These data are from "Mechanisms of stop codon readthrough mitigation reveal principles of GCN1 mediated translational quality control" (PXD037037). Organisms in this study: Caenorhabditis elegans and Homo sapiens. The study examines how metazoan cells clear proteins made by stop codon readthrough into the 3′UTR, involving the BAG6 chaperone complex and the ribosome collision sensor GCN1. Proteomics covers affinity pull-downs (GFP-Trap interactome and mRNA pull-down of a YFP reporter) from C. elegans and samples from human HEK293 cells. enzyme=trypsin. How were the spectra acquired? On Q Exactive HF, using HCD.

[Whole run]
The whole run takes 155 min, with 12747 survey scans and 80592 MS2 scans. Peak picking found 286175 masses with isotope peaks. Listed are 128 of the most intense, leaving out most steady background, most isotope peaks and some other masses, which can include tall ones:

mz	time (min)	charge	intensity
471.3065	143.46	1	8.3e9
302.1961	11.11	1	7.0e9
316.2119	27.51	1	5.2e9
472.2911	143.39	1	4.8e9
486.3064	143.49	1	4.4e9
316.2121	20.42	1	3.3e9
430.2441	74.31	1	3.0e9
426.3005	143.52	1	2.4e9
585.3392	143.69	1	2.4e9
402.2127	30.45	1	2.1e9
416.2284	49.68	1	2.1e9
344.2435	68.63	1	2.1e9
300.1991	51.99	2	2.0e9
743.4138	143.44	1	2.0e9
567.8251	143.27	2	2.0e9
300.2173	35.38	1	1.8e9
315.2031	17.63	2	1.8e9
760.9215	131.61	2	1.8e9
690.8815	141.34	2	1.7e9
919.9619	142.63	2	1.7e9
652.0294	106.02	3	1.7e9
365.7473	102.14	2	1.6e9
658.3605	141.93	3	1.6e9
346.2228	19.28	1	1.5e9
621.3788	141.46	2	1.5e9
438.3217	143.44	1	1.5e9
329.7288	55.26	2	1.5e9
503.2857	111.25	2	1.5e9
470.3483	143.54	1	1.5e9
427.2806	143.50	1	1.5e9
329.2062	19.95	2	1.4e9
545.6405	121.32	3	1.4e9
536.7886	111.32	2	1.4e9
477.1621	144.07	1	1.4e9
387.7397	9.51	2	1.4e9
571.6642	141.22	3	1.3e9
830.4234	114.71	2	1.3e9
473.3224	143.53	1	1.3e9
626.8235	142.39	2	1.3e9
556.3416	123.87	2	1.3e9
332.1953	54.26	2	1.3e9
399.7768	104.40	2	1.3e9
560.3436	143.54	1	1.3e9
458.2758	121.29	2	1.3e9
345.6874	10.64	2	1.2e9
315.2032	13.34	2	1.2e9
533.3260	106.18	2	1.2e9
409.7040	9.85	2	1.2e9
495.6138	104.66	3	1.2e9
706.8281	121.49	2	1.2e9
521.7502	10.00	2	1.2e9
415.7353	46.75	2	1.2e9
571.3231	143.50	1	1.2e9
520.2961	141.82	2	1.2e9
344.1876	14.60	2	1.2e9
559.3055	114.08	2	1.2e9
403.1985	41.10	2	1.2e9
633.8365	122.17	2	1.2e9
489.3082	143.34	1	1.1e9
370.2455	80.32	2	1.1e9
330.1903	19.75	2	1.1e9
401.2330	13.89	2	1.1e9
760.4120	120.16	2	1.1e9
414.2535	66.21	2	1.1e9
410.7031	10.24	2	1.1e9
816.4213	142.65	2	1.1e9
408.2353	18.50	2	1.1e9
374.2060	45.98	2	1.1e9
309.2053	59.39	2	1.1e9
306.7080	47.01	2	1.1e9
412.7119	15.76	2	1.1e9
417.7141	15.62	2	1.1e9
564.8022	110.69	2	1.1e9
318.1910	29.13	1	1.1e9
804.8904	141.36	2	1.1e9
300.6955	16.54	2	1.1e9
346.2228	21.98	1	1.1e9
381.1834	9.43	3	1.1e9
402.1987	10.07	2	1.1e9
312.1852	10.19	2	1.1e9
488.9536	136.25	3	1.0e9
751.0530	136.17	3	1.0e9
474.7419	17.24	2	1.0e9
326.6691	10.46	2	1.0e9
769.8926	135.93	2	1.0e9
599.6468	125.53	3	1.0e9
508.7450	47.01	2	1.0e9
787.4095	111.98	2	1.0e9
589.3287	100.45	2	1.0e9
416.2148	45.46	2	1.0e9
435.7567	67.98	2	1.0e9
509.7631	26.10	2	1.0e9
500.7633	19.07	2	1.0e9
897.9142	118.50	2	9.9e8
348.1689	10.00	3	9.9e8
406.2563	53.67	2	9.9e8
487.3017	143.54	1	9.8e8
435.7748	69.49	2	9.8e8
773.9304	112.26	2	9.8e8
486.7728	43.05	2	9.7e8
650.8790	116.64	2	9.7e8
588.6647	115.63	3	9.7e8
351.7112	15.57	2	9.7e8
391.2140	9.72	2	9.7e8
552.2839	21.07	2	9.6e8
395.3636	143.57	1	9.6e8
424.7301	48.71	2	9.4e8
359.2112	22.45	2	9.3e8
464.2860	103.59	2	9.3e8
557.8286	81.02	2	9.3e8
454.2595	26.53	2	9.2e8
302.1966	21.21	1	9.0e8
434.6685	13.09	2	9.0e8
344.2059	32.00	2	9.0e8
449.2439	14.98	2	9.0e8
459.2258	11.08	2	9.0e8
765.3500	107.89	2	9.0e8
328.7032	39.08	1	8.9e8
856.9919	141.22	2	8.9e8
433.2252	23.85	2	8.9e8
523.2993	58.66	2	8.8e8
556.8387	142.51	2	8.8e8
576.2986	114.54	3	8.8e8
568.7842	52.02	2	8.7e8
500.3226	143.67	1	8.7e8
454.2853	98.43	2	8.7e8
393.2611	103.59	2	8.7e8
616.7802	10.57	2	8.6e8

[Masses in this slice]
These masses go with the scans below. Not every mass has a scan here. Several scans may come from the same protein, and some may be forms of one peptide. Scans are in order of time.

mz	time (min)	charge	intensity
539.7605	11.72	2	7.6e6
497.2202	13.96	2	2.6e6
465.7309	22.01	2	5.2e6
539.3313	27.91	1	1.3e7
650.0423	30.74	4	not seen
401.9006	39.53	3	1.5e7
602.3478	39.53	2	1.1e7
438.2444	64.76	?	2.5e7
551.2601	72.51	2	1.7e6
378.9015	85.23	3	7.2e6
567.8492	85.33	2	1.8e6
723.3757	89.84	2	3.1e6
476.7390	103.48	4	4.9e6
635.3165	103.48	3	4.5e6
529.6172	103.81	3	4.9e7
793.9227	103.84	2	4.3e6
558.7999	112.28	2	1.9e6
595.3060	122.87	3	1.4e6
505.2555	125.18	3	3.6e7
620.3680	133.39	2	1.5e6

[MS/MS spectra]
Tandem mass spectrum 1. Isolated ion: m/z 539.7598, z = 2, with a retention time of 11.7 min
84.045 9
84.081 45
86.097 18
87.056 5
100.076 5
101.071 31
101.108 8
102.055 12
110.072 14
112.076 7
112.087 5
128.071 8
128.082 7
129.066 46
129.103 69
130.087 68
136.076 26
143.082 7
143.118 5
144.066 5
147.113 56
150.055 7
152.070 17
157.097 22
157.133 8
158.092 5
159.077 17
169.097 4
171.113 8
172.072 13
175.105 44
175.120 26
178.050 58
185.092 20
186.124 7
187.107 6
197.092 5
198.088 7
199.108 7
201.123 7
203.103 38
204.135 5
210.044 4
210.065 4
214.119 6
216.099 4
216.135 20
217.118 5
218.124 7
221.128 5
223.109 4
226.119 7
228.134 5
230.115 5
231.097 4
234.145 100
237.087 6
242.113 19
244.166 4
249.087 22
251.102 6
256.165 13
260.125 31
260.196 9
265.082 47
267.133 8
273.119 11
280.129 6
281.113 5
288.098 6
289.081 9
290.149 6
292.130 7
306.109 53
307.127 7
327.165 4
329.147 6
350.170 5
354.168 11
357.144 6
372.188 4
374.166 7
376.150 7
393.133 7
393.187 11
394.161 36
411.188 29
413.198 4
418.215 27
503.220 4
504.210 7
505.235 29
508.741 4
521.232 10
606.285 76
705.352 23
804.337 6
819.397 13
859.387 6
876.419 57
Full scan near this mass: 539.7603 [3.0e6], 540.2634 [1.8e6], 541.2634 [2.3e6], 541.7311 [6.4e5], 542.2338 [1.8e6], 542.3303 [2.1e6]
Ions assigned: 175.12 [y1 +R], 290.15 [y2 +D], 505.24 [y4 +SQ], 606.29 [y5 +T], 705.35 [y6 +V], 819.40 [y7 +N], 876.42 [y8 +G], 203.10 [b2 +TT], 260.13 [b3 +G], 374.17 [b4 +N], 158.09 [y1-NH3], 273.12 [y2-NH3], 859.39 [y8-NH3], 185.09 [b2-H2O], 242.11 [b3-H2O], 357.14 [b4-NH3], 372.19 [internal TGNV], 84.05 [immonium Q-NH3], 87.06 [immonium N], 101.07 [immonium Q], 112.09 [immonium R-NH3]
Candidate: TTGNVTSQDR
ID confidence: high
Alternatives: nothing close
Protein: Intermediate filament protein ifa-1 (ifa-1, P90901)

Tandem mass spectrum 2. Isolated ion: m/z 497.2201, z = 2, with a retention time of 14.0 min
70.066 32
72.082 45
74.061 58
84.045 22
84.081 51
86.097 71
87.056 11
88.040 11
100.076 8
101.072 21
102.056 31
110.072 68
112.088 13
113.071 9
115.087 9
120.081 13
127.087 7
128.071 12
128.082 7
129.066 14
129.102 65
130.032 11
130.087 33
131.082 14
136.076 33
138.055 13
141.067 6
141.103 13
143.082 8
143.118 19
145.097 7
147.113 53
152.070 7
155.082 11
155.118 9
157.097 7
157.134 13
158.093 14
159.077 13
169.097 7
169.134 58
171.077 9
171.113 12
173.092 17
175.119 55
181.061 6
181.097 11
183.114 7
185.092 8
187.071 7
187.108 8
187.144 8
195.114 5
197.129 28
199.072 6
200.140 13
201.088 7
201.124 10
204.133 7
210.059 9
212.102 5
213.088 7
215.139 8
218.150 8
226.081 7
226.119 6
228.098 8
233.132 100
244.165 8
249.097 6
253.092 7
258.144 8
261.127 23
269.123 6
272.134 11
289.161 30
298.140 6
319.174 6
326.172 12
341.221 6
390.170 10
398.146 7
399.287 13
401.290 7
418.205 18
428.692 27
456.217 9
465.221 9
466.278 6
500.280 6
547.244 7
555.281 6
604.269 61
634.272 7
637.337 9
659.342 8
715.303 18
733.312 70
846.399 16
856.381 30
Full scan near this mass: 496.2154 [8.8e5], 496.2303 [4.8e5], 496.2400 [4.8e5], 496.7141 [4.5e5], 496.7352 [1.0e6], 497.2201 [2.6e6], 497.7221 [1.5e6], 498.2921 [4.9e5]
Ions assigned: 175.12 [y1 +R], 289.16 [y2 +N], 418.21 [y3 +E], 547.24 [y4 +E], 604.27 [y5 +G], 733.31 [y6 +E], 846.40 [y7 +L], 261.13 [b2 +M[Oxidation]L], 390.17 [b3 +E], 158.09 [y1-NH3], 272.13 [y2-NH3], 715.30 [y6-H2O], 197.13 [b2-CH4SO], 326.17 [b3-CH4SO], 233.13 [a2], 465.22 [p-CH4SO(2+)], 84.05 [immonium E-H2O], 86.10 [immonium L/I], 87.06 [immonium N], 102.06 [immonium E], 112.09 [immonium R-NH3]
Candidate: M[Oxidation]LEGEENR
ID confidence: high
Alternatives: nothing close
Protein: Intermediate filament protein ifa-1 (ifa-1, P90901)

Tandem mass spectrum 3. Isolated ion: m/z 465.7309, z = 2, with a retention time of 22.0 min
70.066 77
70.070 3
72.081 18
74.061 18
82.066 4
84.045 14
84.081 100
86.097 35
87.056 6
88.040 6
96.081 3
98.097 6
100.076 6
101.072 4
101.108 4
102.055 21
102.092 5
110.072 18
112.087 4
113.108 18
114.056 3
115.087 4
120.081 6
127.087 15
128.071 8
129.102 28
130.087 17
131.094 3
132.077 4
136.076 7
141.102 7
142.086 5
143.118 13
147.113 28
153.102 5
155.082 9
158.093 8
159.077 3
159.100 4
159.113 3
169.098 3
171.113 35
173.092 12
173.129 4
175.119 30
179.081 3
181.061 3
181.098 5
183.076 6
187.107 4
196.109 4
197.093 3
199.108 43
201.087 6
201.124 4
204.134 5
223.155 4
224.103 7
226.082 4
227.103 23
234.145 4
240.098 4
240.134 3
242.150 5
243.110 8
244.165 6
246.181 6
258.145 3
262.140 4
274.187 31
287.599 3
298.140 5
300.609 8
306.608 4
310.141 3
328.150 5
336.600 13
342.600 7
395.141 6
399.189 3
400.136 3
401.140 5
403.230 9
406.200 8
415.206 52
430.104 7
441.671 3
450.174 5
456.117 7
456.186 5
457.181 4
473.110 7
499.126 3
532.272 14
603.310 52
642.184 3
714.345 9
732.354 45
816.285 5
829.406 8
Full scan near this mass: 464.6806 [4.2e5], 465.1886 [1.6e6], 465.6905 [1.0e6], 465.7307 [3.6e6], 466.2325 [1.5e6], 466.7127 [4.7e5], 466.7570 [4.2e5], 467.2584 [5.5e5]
Ions assigned: 175.12 [y1 +R], 274.19 [y2 +V], 403.23 [y3 +E], 532.27 [y4 +E], 603.31 [y5 +A], 732.35 [y6 +E], 829.41 [y7 +P], 415.21 [y7(2+)], 199.11 [b2 +TP], 328.15 [b3 +E], 399.19 [b4 +A], 158.09 [y1-NH3], 714.35 [y6-H2O], 406.20 [y7-H2O(2+)], 181.10 [b2-H2O], 310.14 [b3-H2O], 74.06 [a1], 171.11 [a2], 173.09 [internal EA-CO], 183.08 [internal EA-H2O], 201.09 [internal EA], 227.10 [internal PE], 298.14 [internal PEA], 70.07 [immonium P], 72.08 [immonium V], 84.05 [immonium E-H2O], 102.06 [immonium E], 112.09 [immonium R-NH3]
Candidate: TPEAEEVR
ID confidence: high
Alternatives: nothing close
Protein: E3 ubiquitin-protein ligase hrd-1 (sel-11, Q20798)

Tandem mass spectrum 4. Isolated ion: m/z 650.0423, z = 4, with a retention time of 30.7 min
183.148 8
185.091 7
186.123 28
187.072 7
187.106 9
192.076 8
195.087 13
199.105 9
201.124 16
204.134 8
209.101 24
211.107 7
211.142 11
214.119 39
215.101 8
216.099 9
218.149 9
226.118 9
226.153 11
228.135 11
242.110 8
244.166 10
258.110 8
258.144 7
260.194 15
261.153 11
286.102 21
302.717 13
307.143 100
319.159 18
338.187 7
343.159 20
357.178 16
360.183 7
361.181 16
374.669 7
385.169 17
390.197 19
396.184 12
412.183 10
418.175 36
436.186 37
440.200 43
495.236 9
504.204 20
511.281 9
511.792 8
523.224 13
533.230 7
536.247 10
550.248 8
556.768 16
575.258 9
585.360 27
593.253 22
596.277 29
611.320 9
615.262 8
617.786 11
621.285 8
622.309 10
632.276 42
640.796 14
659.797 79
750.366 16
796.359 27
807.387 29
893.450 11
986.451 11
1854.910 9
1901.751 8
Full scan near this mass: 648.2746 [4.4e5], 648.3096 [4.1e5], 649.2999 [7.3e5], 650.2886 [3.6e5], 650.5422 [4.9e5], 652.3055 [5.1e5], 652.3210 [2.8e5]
Ions assigned: no assignments
Candidate: not identified

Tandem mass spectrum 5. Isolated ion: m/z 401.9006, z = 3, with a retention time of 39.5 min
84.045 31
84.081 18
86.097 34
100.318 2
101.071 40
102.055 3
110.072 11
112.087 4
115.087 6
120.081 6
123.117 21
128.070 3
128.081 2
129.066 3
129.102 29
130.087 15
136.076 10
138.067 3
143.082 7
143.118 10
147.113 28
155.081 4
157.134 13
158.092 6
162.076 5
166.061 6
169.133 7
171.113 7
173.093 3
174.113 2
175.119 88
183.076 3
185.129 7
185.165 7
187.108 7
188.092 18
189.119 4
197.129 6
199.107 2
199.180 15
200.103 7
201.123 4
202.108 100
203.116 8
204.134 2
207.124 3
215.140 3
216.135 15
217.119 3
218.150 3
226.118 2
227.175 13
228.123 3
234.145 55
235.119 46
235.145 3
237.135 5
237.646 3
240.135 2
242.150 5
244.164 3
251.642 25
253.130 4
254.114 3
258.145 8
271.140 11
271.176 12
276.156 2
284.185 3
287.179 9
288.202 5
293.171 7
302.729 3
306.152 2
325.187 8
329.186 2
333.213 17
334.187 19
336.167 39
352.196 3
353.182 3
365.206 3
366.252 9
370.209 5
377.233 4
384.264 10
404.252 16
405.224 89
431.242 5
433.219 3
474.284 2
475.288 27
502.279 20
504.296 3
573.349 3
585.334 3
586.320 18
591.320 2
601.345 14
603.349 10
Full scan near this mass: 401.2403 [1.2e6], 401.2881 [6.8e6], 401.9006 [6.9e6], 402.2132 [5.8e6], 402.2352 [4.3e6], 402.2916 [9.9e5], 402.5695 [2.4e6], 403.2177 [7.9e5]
Ions assigned: 147.11 [y1 +K], 234.15 [y2 +S], 333.21 [y3 +V], 404.25 [y4 +A], 475.29 [y5 +A], 603.35 [y6 +Q], 235.12 [b2 +PH], 334.19 [b3 +V], 405.22 [b4 +A], 203.12 [b4(2+)], 502.28 [b5 +P], 251.64 [b5(2+)], 601.35 [b6 +V], 365.21 [b7(2+) +Q], 129.10 [y1-H2O], 130.09 [y1-NH3], 216.14 [y2-H2O], 217.12 [y2-NH3], 585.33 [y6-H2O], 586.32 [y6-NH3], 293.17 [y6-H2O(2+)], 207.12 [a2], 377.23 [a4], 474.28 [a5], 573.35 [a6], 240.14 [internal AVS-H2O], 242.15 [internal AAV], 258.15 [internal AVS], 271.14 [internal QAA], 325.19 [internal PVQ], 370.21 [internal VQAA], 84.05 [immonium Q-NH3], 84.08 [immonium K-NH3], 101.07 [immonium Q], 110.07 [immonium H]
Candidate: PHVAPVQAAVSK
ID confidence: high
Alternatives: nothing close
Protein: Disease resistance R13L4/SHOC-2-like LRR domain-containing protein (CELE_F56A8.3, Q95ZS5)

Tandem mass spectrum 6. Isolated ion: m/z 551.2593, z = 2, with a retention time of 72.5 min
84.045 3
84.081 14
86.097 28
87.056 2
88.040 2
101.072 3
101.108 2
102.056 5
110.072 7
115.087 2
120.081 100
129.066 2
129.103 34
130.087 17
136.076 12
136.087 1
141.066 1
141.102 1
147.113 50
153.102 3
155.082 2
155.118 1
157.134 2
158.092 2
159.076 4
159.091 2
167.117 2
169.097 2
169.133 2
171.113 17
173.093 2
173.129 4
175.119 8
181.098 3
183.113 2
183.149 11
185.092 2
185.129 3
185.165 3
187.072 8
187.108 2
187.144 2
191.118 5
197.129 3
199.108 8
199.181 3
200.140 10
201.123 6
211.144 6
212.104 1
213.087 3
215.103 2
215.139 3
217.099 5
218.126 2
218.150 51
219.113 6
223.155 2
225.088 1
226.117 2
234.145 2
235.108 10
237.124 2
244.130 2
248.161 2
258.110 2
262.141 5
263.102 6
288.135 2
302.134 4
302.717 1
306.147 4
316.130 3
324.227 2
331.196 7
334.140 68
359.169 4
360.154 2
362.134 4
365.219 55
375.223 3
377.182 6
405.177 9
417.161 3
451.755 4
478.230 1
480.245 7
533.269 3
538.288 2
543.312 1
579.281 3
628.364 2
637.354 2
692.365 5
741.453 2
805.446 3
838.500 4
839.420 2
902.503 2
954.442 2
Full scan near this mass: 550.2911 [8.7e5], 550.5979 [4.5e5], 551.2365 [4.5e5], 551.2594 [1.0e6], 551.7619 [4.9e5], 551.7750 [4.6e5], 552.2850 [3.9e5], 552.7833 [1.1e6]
Ions assigned: 147.11 [y1 +K], 262.14 [y2 +D], 375.22 [y3 +I], 538.29 [y4 +Y], 637.35 [y5 +V], 839.42 [y7 +SD], 954.44 [y8 +D], 263.10 [b2 +FD], 129.10 [y1-H2O], 130.09 [y1-NH3], 244.13 [y2-H2O], 235.11 [a2], 302.13 [internal SDV], 417.16 [internal DSDV], 84.08 [immonium K-NH3], 86.10 [immonium L/I], 88.04 [immonium D], 101.11 [immonium K], 120.08 [immonium F], 136.08 [immonium Y]
Candidate: FDSDVYIDK
ID confidence: high
Alternatives: nothing close
Protein: Glycoside hydrolase family 31 N-terminal domain-containing protein (aagr-4, O17352)

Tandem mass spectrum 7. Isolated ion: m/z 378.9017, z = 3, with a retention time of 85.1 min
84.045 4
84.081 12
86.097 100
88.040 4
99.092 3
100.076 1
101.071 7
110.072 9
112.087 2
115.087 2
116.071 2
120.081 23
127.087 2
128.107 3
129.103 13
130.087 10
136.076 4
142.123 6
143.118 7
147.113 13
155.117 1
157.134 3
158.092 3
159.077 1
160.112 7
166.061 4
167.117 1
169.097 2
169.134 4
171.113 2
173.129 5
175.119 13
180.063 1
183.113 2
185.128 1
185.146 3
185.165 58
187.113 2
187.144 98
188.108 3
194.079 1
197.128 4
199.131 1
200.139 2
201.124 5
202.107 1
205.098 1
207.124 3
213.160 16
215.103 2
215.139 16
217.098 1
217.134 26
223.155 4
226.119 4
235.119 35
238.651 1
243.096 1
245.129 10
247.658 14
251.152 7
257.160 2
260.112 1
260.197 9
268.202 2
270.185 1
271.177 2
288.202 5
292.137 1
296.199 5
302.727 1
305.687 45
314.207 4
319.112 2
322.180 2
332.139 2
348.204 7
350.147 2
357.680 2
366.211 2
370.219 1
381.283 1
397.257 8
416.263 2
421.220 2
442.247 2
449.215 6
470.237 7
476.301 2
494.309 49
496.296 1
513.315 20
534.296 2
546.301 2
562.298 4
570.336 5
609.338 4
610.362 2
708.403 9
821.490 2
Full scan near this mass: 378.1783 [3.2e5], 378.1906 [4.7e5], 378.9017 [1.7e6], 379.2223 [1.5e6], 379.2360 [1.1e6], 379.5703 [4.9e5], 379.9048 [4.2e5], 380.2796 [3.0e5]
Ions assigned: 147.11 [y1 +K], 260.20 [y2 +I], 397.26 [y3 +H], 199.13 [y3(2+)], 494.31 [y4 +P], 247.66 [y4(2+)], 609.34 [y5 +D], 708.40 [y6 +V], 821.49 [y7 +I], 213.16 [b2 +LV], 314.21 [b3 +T], 129.10 [y1-H2O], 130.09 [y1-NH3], 476.30 [y4-H2O], 296.20 [b3-H2O], 185.17 [a2], 348.20 [internal PHI], 350.15 [internal DPH], 449.22 [internal VDPH], 84.08 [immonium K-NH3], 86.10 [immonium L/I], 88.04 [immonium D], 110.07 [immonium H]
Candidate: LVTIVDPHIK
ID confidence: high
Alternatives: nothing close
Protein: Glycoside hydrolase family 31 N-terminal domain-containing protein (aagr-4, O17352)

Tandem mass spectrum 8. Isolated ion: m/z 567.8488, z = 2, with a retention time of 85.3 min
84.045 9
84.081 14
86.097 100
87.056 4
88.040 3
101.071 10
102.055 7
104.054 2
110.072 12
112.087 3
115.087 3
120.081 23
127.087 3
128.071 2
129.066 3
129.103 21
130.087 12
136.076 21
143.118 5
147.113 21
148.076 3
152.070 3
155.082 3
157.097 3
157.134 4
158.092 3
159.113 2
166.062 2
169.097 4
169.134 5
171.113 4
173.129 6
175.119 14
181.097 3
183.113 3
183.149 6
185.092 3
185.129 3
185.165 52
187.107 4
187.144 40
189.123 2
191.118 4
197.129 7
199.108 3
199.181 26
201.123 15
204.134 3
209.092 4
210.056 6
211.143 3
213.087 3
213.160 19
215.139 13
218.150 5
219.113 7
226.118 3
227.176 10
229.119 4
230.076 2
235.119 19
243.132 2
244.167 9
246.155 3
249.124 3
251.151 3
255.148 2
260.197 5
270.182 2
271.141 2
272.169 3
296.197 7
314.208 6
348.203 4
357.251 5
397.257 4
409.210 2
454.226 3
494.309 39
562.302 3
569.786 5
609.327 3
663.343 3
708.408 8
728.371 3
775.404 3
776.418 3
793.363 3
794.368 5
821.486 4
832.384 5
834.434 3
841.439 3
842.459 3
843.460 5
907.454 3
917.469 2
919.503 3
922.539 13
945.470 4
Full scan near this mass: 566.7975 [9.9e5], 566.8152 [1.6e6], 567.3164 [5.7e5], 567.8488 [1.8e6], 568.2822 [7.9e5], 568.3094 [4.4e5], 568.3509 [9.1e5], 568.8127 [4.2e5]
The same neutral mass as scan 7, at another charge and at about the same time. Recurring here: that scan's b2, b3, y1, y2, y3, y4, y6 and y7.
Ions assigned: 147.11 [y1 +K], 260.20 [y2 +I], 397.26 [y3 +H], 494.31 [y4 +P], 708.41 [y6 +VD], 821.49 [y7 +I], 922.54 [y8 +T], 213.16 [b2 +LV], 314.21 [b3 +T], 129.10 [y1-H2O], 130.09 [y1-NH3], 296.20 [b3-H2O], 185.17 [a2], 348.20 [internal PHI], 84.08 [immonium K-NH3], 86.10 [immonium L/I], 88.04 [immonium D], 110.07 [immonium H]
Candidate: LVTIVDPHIK
ID confidence: high
Alternatives: nothing close
Protein: Glycoside hydrolase family 31 N-terminal domain-containing protein (aagr-4, O17352)

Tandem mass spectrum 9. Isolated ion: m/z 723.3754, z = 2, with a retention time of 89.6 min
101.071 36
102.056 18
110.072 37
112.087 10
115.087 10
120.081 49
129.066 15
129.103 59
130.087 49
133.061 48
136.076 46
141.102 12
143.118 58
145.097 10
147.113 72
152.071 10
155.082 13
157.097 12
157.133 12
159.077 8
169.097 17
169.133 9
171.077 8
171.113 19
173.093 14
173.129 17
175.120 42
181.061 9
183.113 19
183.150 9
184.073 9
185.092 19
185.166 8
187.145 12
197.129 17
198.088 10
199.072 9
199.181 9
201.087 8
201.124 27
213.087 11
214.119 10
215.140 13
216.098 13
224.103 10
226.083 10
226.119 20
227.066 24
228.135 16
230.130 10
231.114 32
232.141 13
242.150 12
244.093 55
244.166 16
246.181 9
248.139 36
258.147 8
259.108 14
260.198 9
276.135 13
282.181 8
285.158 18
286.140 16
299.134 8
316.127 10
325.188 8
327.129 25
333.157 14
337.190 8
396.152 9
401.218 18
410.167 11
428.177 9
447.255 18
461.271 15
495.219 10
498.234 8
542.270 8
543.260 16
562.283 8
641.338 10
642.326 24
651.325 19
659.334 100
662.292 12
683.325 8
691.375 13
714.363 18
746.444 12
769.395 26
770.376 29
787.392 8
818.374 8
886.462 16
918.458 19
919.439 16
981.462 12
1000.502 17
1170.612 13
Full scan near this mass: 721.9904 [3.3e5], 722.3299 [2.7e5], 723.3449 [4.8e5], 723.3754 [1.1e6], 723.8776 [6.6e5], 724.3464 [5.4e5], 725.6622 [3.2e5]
Ions assigned: 147.11 [y1 +K], 246.18 [y2 +V], 447.26 [y4 +NS], 562.28 [y5 +D], 659.33 [y6 +P], 787.39 [y7 +Q], 886.46 [y8 +V], 1000.50 [y9 +N], 1170.61 [y11 +GL], 276.14 [b2 +QF], 333.16 [b3 +G], 129.10 [y1-H2O], 130.09 [y1-NH3], 259.11 [b2-NH3], 316.13 [b3-NH3], 542.27 [b5-H2O], 543.26 [b5-NH3], 641.34 [b6-H2O], 642.33 [b6-NH3], 769.40 [b7-H2O], 770.38 [b7-NH3], 101.07 [a1], 248.14 [a2], 714.36 [p-H2O(2+)], 285.16 [internal GLN], 325.19 [internal VQP], 327.13 [internal PDN], 120.08 [immonium F]
Candidate: QFGLNVQPDNSVK
ID confidence: high
Alternatives: nothing close
Protein: 1,4-alpha-glucan branching enzyme (CELE_T04A8.7, Q22137)

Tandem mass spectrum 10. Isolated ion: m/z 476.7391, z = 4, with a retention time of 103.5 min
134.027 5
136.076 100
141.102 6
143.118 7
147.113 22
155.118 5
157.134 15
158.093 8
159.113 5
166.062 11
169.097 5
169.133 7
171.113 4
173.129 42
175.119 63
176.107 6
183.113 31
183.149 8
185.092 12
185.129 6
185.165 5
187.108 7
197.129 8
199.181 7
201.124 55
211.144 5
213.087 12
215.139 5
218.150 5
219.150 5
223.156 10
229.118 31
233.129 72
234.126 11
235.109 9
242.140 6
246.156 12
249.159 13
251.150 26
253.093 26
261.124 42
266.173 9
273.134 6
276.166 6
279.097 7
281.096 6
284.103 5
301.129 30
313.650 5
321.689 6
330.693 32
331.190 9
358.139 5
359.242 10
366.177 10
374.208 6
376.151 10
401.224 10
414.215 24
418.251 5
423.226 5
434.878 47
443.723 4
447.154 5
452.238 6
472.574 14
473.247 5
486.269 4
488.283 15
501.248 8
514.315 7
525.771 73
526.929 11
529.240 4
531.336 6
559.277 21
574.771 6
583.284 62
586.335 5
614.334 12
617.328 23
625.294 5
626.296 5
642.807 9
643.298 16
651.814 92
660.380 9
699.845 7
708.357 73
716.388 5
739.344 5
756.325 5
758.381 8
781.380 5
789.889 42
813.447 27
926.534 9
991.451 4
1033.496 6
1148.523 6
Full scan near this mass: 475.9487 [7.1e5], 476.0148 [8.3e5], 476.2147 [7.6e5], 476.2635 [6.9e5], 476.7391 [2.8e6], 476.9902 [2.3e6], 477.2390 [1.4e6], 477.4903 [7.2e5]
Ions assigned: 175.12 [y1 +R], 418.25 [y3 +SR], 531.34 [y4 +I], 266.17 [y4(2+)], 660.38 [y5 +E], 330.69 [y5(2+)], 452.24 [y7(2+) +QD], 525.77 [y8(2+) +F], 583.28 [y9(2+) +D], 651.81 [y10(2+) +H], 434.88 [y10(3+)], 708.36 [y11(2+) +L], 472.57 [y11(3+)], 789.89 [y12(2+) +Y], 526.93 [y12(3+)], 559.28 [y13(3+) +P], 229.12 [b2 +ID], 158.09 [y1-NH3], 401.22 [y3-NH3], 514.32 [y4-NH3], 321.69 [y5-H2O(2+)], 758.38 [y6-NH3], 443.72 [y7-NH3(2+)], 1148.52 [y9-NH3], 574.77 [y9-NH3(2+)], 642.81 [y10-H2O(2+)], 643.30 [y10-NH3(2+)], 699.85 [y11-NH3(2+)], 781.38 [y12-NH3(2+)], 201.12 [a2], 185.09 [internal DP-CO], 213.09 [internal DP], 223.16 [internal LH-CO], 233.13 [internal PY-CO], 251.15 [internal LH], 253.09 [internal HD], 261.12 [internal PY], 366.18 [internal LHD], 374.21 [internal PYL], 376.15 [internal DPY], 414.22 [internal YLH], 486.27 [internal EISR], 529.24 [internal YLHD], 626.30 [internal PYLHD], 136.08 [immonium Y]
Candidate: IDPYLHDFQDEISRR
ID confidence: high
Alternatives: nothing close
Protein: 1,4-alpha-glucan branching enzyme (CELE_T04A8.7, Q22137)

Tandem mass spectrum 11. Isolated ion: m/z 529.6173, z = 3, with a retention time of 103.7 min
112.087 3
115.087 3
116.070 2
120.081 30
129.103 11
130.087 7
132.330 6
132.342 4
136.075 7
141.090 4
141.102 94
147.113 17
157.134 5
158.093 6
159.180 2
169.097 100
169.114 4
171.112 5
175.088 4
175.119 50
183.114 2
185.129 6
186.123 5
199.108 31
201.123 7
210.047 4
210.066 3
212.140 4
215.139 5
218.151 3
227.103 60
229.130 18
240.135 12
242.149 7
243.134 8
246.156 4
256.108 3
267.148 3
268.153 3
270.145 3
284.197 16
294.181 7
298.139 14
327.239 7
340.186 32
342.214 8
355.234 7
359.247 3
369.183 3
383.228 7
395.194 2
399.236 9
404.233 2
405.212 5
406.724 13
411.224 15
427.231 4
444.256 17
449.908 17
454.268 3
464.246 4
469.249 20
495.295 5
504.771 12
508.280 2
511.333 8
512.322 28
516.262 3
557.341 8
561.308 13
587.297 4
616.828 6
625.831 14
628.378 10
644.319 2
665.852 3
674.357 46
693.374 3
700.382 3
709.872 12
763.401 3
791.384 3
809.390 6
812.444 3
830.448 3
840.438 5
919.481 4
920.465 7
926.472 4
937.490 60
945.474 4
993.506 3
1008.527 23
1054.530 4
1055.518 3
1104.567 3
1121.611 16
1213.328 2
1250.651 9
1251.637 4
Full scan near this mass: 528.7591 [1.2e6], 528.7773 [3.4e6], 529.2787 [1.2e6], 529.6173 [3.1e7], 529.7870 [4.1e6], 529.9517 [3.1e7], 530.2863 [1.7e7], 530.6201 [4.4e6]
Ions assigned: 147.11 [y1 +K], 294.18 [y2 +F], 693.37 [y5 +RDQ], 840.44 [y6 +F], 937.49 [y7 +P], 469.25 [y7(2+)], 1008.53 [y8 +A], 504.77 [y8(2+)], 1121.61 [y9 +L], 561.31 [y9(2+)], 1250.65 [y10 +E], 625.83 [y10(2+)], 674.36 [y11(2+) +P], 449.91 [y11(3+)], 709.87 [y12(2+) +A], 169.10 [b2 +AP], 240.14 [b3 +A], 129.10 [y1-H2O], 130.09 [y1-NH3], 404.23 [y3-H2O], 405.21 [y3-NH3], 919.48 [y7-H2O], 920.47 [y7-NH3], 616.83 [y10-H2O(2+)], 141.10 [a2], 212.14 [a3], 157.13 [internal LA-CO], 185.13 [internal LA], 199.11 [internal PE-CO], 215.14 [internal EL-CO], 227.10 [internal PE], 243.13 [internal EL], 298.14 [internal APE], 340.19 [internal PEL], 395.19 [internal PAPE], 411.22 [internal APEL], 508.28 [internal PAPEL], 644.32 [internal PFRDQ], 791.38 [internal PFRDQF], 112.09 [immonium R-NH3], 120.08 [immonium F]
Candidate: APAPELAPFRDQFK
ID confidence: high
Alternatives: nothing close
Protein: long-chain-fatty-acid--CoA ligase (acs-4, Q20121)

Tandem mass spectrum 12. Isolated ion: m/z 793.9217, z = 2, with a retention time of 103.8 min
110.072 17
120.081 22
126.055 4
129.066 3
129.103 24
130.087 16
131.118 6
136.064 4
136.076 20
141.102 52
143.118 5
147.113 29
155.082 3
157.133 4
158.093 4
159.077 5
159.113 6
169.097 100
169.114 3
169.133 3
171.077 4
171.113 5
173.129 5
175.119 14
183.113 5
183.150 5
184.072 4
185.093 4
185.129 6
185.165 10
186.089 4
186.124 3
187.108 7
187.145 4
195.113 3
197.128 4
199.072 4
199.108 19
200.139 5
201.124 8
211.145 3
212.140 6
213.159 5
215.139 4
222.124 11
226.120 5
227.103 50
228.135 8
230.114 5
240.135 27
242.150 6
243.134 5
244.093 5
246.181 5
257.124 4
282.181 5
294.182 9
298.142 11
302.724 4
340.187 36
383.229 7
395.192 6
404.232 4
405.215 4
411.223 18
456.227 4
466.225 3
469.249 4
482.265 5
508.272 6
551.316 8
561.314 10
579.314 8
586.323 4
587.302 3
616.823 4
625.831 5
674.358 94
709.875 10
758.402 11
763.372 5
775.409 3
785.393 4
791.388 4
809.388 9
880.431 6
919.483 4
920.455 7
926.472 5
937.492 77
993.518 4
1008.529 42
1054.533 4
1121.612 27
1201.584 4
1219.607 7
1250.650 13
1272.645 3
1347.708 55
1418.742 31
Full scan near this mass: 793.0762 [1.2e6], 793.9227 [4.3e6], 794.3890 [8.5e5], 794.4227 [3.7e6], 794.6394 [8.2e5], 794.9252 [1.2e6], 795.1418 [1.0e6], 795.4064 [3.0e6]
Same neutral mass as scan 11, at another charge and at about the same time. Shared peaks include scan 11's y7(2+), y8, y9, y9(2+), y10, y10(2+), y11(2+) and y12(2+).
Ions assigned: 147.11 [y1 +K], 294.18 [y2 +F], 937.49 [y7], 469.25 [y7(2+)], 1008.53 [y8 +A], 1121.61 [y9 +L], 561.31 [y9(2+)], 1250.65 [y10 +E], 625.83 [y10(2+)], 1347.71 [y11 +P], 674.36 [y11(2+)], 1418.74 [y12 +A], 709.88 [y12(2+)], 758.40 [y13(2+) +P], 169.10 [b2 +AP], 240.14 [b3 +A], 579.31 [b6 +PEL], 129.10 [y1-H2O], 130.09 [y1-NH3], 404.23 [y3-H2O], 405.22 [y3-NH3], 919.48 [y7-H2O], 920.46 [y7-NH3], 616.82 [y10-H2O(2+)], 222.12 [b3-H2O], 141.10 [a2], 212.14 [a3], 551.32 [a6], 157.13 [internal LA-CO], 185.13 [internal LA], 199.11 [internal PE-CO], 215.14 [internal EL-CO], 227.10 [internal PE], 243.13 [internal EL], 244.09 [internal DQ], 282.18 [internal LAP], 298.14 [internal APE], 340.19 [internal PEL], 395.19 [internal PAPE], 411.22 [internal APEL], 791.39 [internal PFRDQF], 120.08 [immonium F]
Candidate: APAPELAPFRDQFK
ID confidence: high
Alternatives: nothing close
Protein: long-chain-fatty-acid--CoA ligase (acs-4, Q20121)

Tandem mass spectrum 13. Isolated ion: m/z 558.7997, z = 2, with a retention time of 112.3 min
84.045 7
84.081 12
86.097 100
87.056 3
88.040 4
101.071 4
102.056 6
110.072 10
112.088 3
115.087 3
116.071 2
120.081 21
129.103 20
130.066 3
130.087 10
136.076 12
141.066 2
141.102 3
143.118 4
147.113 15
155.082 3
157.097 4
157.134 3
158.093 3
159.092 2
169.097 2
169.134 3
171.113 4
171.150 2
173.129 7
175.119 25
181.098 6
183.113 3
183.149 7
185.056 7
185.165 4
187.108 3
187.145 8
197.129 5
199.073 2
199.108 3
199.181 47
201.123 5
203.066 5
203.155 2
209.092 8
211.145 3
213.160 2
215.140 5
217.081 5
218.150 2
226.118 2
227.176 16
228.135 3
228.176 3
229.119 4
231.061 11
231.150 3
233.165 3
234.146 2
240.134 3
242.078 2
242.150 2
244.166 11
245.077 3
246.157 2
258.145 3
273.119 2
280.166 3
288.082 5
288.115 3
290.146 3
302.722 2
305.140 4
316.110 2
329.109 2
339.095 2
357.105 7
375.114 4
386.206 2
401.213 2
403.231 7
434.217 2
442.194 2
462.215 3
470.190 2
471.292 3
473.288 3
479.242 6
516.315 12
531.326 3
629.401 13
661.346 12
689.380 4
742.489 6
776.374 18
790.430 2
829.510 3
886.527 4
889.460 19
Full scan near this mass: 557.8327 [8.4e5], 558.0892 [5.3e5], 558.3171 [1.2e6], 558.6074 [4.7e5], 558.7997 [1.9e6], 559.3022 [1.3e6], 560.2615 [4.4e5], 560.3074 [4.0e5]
Ions assigned: 175.12 [y1 +R], 290.15 [y2 +D], 403.23 [y3 +I], 516.32 [y4 +I], 629.40 [y5 +L], 742.49 [y6 +L], 829.51 [y7 +S], 886.53 [y8 +G], 231.06 [b2 +DD], 288.08 [b3 +G], 375.11 [b4 +S], 158.09 [y1-NH3], 273.12 [y2-NH3], 386.21 [y3-NH3], 357.11 [b4-H2O], 470.19 [b5-H2O], 88.04 [a1], 203.07 [a2], 240.13 [internal GSL-H2O], 258.15 [internal GSL], 86.10 [immonium L/I], 112.09 [immonium R-NH3]
Candidate: DDGSLLIIDR
ID confidence: high
Alternatives: nothing close
Protein: long-chain-fatty-acid--CoA ligase (acs-4, Q20121)

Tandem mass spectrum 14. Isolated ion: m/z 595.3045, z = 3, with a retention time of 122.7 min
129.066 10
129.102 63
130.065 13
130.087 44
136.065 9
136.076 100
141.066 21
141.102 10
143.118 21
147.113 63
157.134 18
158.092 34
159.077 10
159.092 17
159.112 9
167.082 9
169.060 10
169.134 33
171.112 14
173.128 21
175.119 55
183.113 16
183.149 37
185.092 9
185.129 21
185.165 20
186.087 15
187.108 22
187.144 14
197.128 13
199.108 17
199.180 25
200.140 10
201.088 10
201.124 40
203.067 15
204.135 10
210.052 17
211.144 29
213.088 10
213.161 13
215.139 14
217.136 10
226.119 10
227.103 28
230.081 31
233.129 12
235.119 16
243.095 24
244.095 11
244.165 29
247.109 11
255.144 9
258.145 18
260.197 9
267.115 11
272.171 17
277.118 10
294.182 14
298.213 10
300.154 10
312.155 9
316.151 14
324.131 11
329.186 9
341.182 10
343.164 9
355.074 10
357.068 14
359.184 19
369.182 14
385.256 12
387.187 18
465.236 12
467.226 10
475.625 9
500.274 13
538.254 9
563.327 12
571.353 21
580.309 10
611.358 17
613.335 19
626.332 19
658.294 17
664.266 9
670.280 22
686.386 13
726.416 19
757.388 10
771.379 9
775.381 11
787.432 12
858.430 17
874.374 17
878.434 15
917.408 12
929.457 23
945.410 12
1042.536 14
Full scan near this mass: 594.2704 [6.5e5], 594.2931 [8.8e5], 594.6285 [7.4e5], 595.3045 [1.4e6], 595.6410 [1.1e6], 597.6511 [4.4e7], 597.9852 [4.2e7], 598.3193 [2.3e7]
Ions assigned: 147.11 [y1 +K], 244.17 [y2 +P], 775.38 [y8], 203.07 [b2 +SD], 316.15 [b3 +I], 387.19 [b4 +A], 500.27 [b5 +L], 129.10 [y1-H2O], 130.09 [y1-NH3], 613.34 [y6-H2O], 757.39 [y8-H2O], 858.43 [y9-H2O], 369.18 [b4-H2O], 298.21 [internal IAL], 300.15 [internal DIA], 136.08 [immonium Y]
Candidate: SDIALIMYTSGTTGQPK picked at isotope +1
ID confidence: medium
Alternatives: nothing close
Protein: long-chain-fatty-acid--CoA ligase (acs-4, Q20121), if the peptide is right

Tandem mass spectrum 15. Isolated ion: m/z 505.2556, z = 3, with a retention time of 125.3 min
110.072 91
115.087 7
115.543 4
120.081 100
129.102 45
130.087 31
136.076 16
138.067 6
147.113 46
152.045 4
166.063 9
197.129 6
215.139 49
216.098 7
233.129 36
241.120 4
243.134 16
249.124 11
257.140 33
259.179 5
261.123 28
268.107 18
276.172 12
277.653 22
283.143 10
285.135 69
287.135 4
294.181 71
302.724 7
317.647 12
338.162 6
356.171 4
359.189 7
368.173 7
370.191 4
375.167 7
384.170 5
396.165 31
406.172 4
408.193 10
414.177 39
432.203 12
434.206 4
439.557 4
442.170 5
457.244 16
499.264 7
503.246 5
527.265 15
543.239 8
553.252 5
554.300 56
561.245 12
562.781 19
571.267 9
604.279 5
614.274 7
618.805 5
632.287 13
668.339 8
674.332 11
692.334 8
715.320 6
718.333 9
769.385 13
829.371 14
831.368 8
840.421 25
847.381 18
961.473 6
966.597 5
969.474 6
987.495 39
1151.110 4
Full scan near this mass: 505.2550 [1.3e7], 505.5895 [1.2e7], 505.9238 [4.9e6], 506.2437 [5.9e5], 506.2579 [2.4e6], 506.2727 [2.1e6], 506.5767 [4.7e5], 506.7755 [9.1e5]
Ions assigned: 147.11 [y1 +K], 294.18 [y2 +F], 457.24 [y3 +Y], 554.30 [y4 +P], 277.65 [y4(2+)], 668.34 [y5 +N], 769.39 [y6 +T], 840.42 [y7 +A], 987.50 [y8 +F], 562.78 [y9(2+) +H], 243.13 [b2 +IE], 527.27 [b4 +FH], 674.33 [b5 +F], 129.10 [y1-H2O], 130.09 [y1-NH3], 276.17 [y2-H2O], 969.47 [y8-H2O], 215.14 [a2], 499.26 [a4], 216.10 [internal TN], 233.13 [internal PY-CO], 257.14 [internal FH-CO], 261.12 [internal PY], 285.14 [internal FH], 287.14 [internal ATN], 356.17 [internal HFA], 375.17 [internal NPY], 396.17 [internal EFH-H2O], 408.19 [internal PYF], 414.18 [internal EFH], 432.20 [internal FHF], 434.21 [internal FATN], 561.25 [internal EFHF], 110.07 [immonium H], 120.08 [immonium F], 136.08 [immonium Y]
Candidate: IEFHFATNPYFK
ID confidence: high
Alternatives: nothing close
Protein: Nucleosome assembly protein 1-like 1 (nap-1, Q19007)

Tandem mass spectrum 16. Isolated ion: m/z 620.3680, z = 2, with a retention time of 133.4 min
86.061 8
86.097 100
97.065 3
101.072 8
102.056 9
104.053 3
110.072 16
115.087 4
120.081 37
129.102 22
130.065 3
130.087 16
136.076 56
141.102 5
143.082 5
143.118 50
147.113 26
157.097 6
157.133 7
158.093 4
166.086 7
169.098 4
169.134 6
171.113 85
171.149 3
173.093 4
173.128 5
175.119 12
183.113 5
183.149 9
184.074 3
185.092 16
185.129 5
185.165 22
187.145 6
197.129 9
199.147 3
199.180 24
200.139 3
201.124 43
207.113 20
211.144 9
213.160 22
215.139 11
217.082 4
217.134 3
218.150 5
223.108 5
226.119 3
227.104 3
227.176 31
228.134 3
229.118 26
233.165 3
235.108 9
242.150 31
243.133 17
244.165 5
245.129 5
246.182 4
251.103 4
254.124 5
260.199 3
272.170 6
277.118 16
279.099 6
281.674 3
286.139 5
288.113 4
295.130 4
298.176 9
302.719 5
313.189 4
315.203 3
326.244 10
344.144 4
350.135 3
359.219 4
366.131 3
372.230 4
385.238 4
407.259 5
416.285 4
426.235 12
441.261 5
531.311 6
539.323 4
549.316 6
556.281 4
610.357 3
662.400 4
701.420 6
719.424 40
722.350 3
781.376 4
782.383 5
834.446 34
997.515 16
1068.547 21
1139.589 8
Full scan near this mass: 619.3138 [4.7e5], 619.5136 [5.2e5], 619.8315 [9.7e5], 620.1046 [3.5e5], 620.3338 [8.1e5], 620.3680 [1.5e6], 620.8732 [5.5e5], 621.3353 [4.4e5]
Ions assigned: no assignments
Candidate: unidentified

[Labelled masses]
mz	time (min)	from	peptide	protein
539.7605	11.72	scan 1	TTGNVTSQDR	ifa-1
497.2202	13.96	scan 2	M[Oxidation]LEGEENR	ifa-1
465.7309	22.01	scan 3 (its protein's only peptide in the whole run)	TPEAEEVR	sel-11 (rests on one peptide)
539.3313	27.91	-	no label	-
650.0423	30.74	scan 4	no label	-
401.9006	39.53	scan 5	PHVAPVQAAVSK	Disease resistance R13L4/SHOC-2-like LRR domain-containing protein (Q95ZS5)
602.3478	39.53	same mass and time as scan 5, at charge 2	PHVAPVQAAVSK	Disease resistance R13L4/SHOC-2-like LRR domain-containing protein (Q95ZS5)
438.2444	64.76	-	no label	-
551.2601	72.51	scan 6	FDSDVYIDK	aagr-4
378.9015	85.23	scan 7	LVTIVDPHIK	aagr-4
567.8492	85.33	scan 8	LVTIVDPHIK	aagr-4
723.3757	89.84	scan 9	QFGLNVQPDNSVK	1,4-alpha-glucan branching enzyme (Q22137)
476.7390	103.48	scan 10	IDPYLHDFQDEISRR	1,4-alpha-glucan branching enzyme (Q22137)
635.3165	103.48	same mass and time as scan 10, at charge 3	IDPYLHDFQDEISRR	1,4-alpha-glucan branching enzyme (Q22137)
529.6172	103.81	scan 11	APAPELAPFRDQFK	acs-4
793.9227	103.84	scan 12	APAPELAPFRDQFK	acs-4
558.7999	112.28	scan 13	DDGSLLIIDR	acs-4
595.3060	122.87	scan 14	SDIALIMYTSGTTGQPK picked at isotope +1 (uncertain)	acs-4, if the peptide is right
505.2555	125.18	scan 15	IEFHFATNPYFK	nap-1
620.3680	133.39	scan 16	no label	-

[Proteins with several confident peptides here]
- Scans 1 and 2: 2 peptides of Intermediate filament protein ifa-1 (ifa-1, P90901). These scans cover residues 26-35 and 414-421 of its 575 residues.
- Scans 6, 7 and 8: 2 peptides of Glycoside hydrolase family 31 N-terminal domain-containing protein (aagr-4, O17352). These scans cover residues 415-424 and 840-848 of its 903 residues.
- Scans 9 and 10: 2 peptides of 1,4-alpha-glucan branching enzyme (CELE_T04A8.7, Q22137). These scans cover residues 15-29 and 55-67 of its 681 residues.
- Scans 11, 12 and 13: 2 peptides of long-chain-fatty-acid--CoA ligase (acs-4, Q20121). These scans cover residues 251-264 and 577-586 of its 731 residues. Scan 14 may belong here too.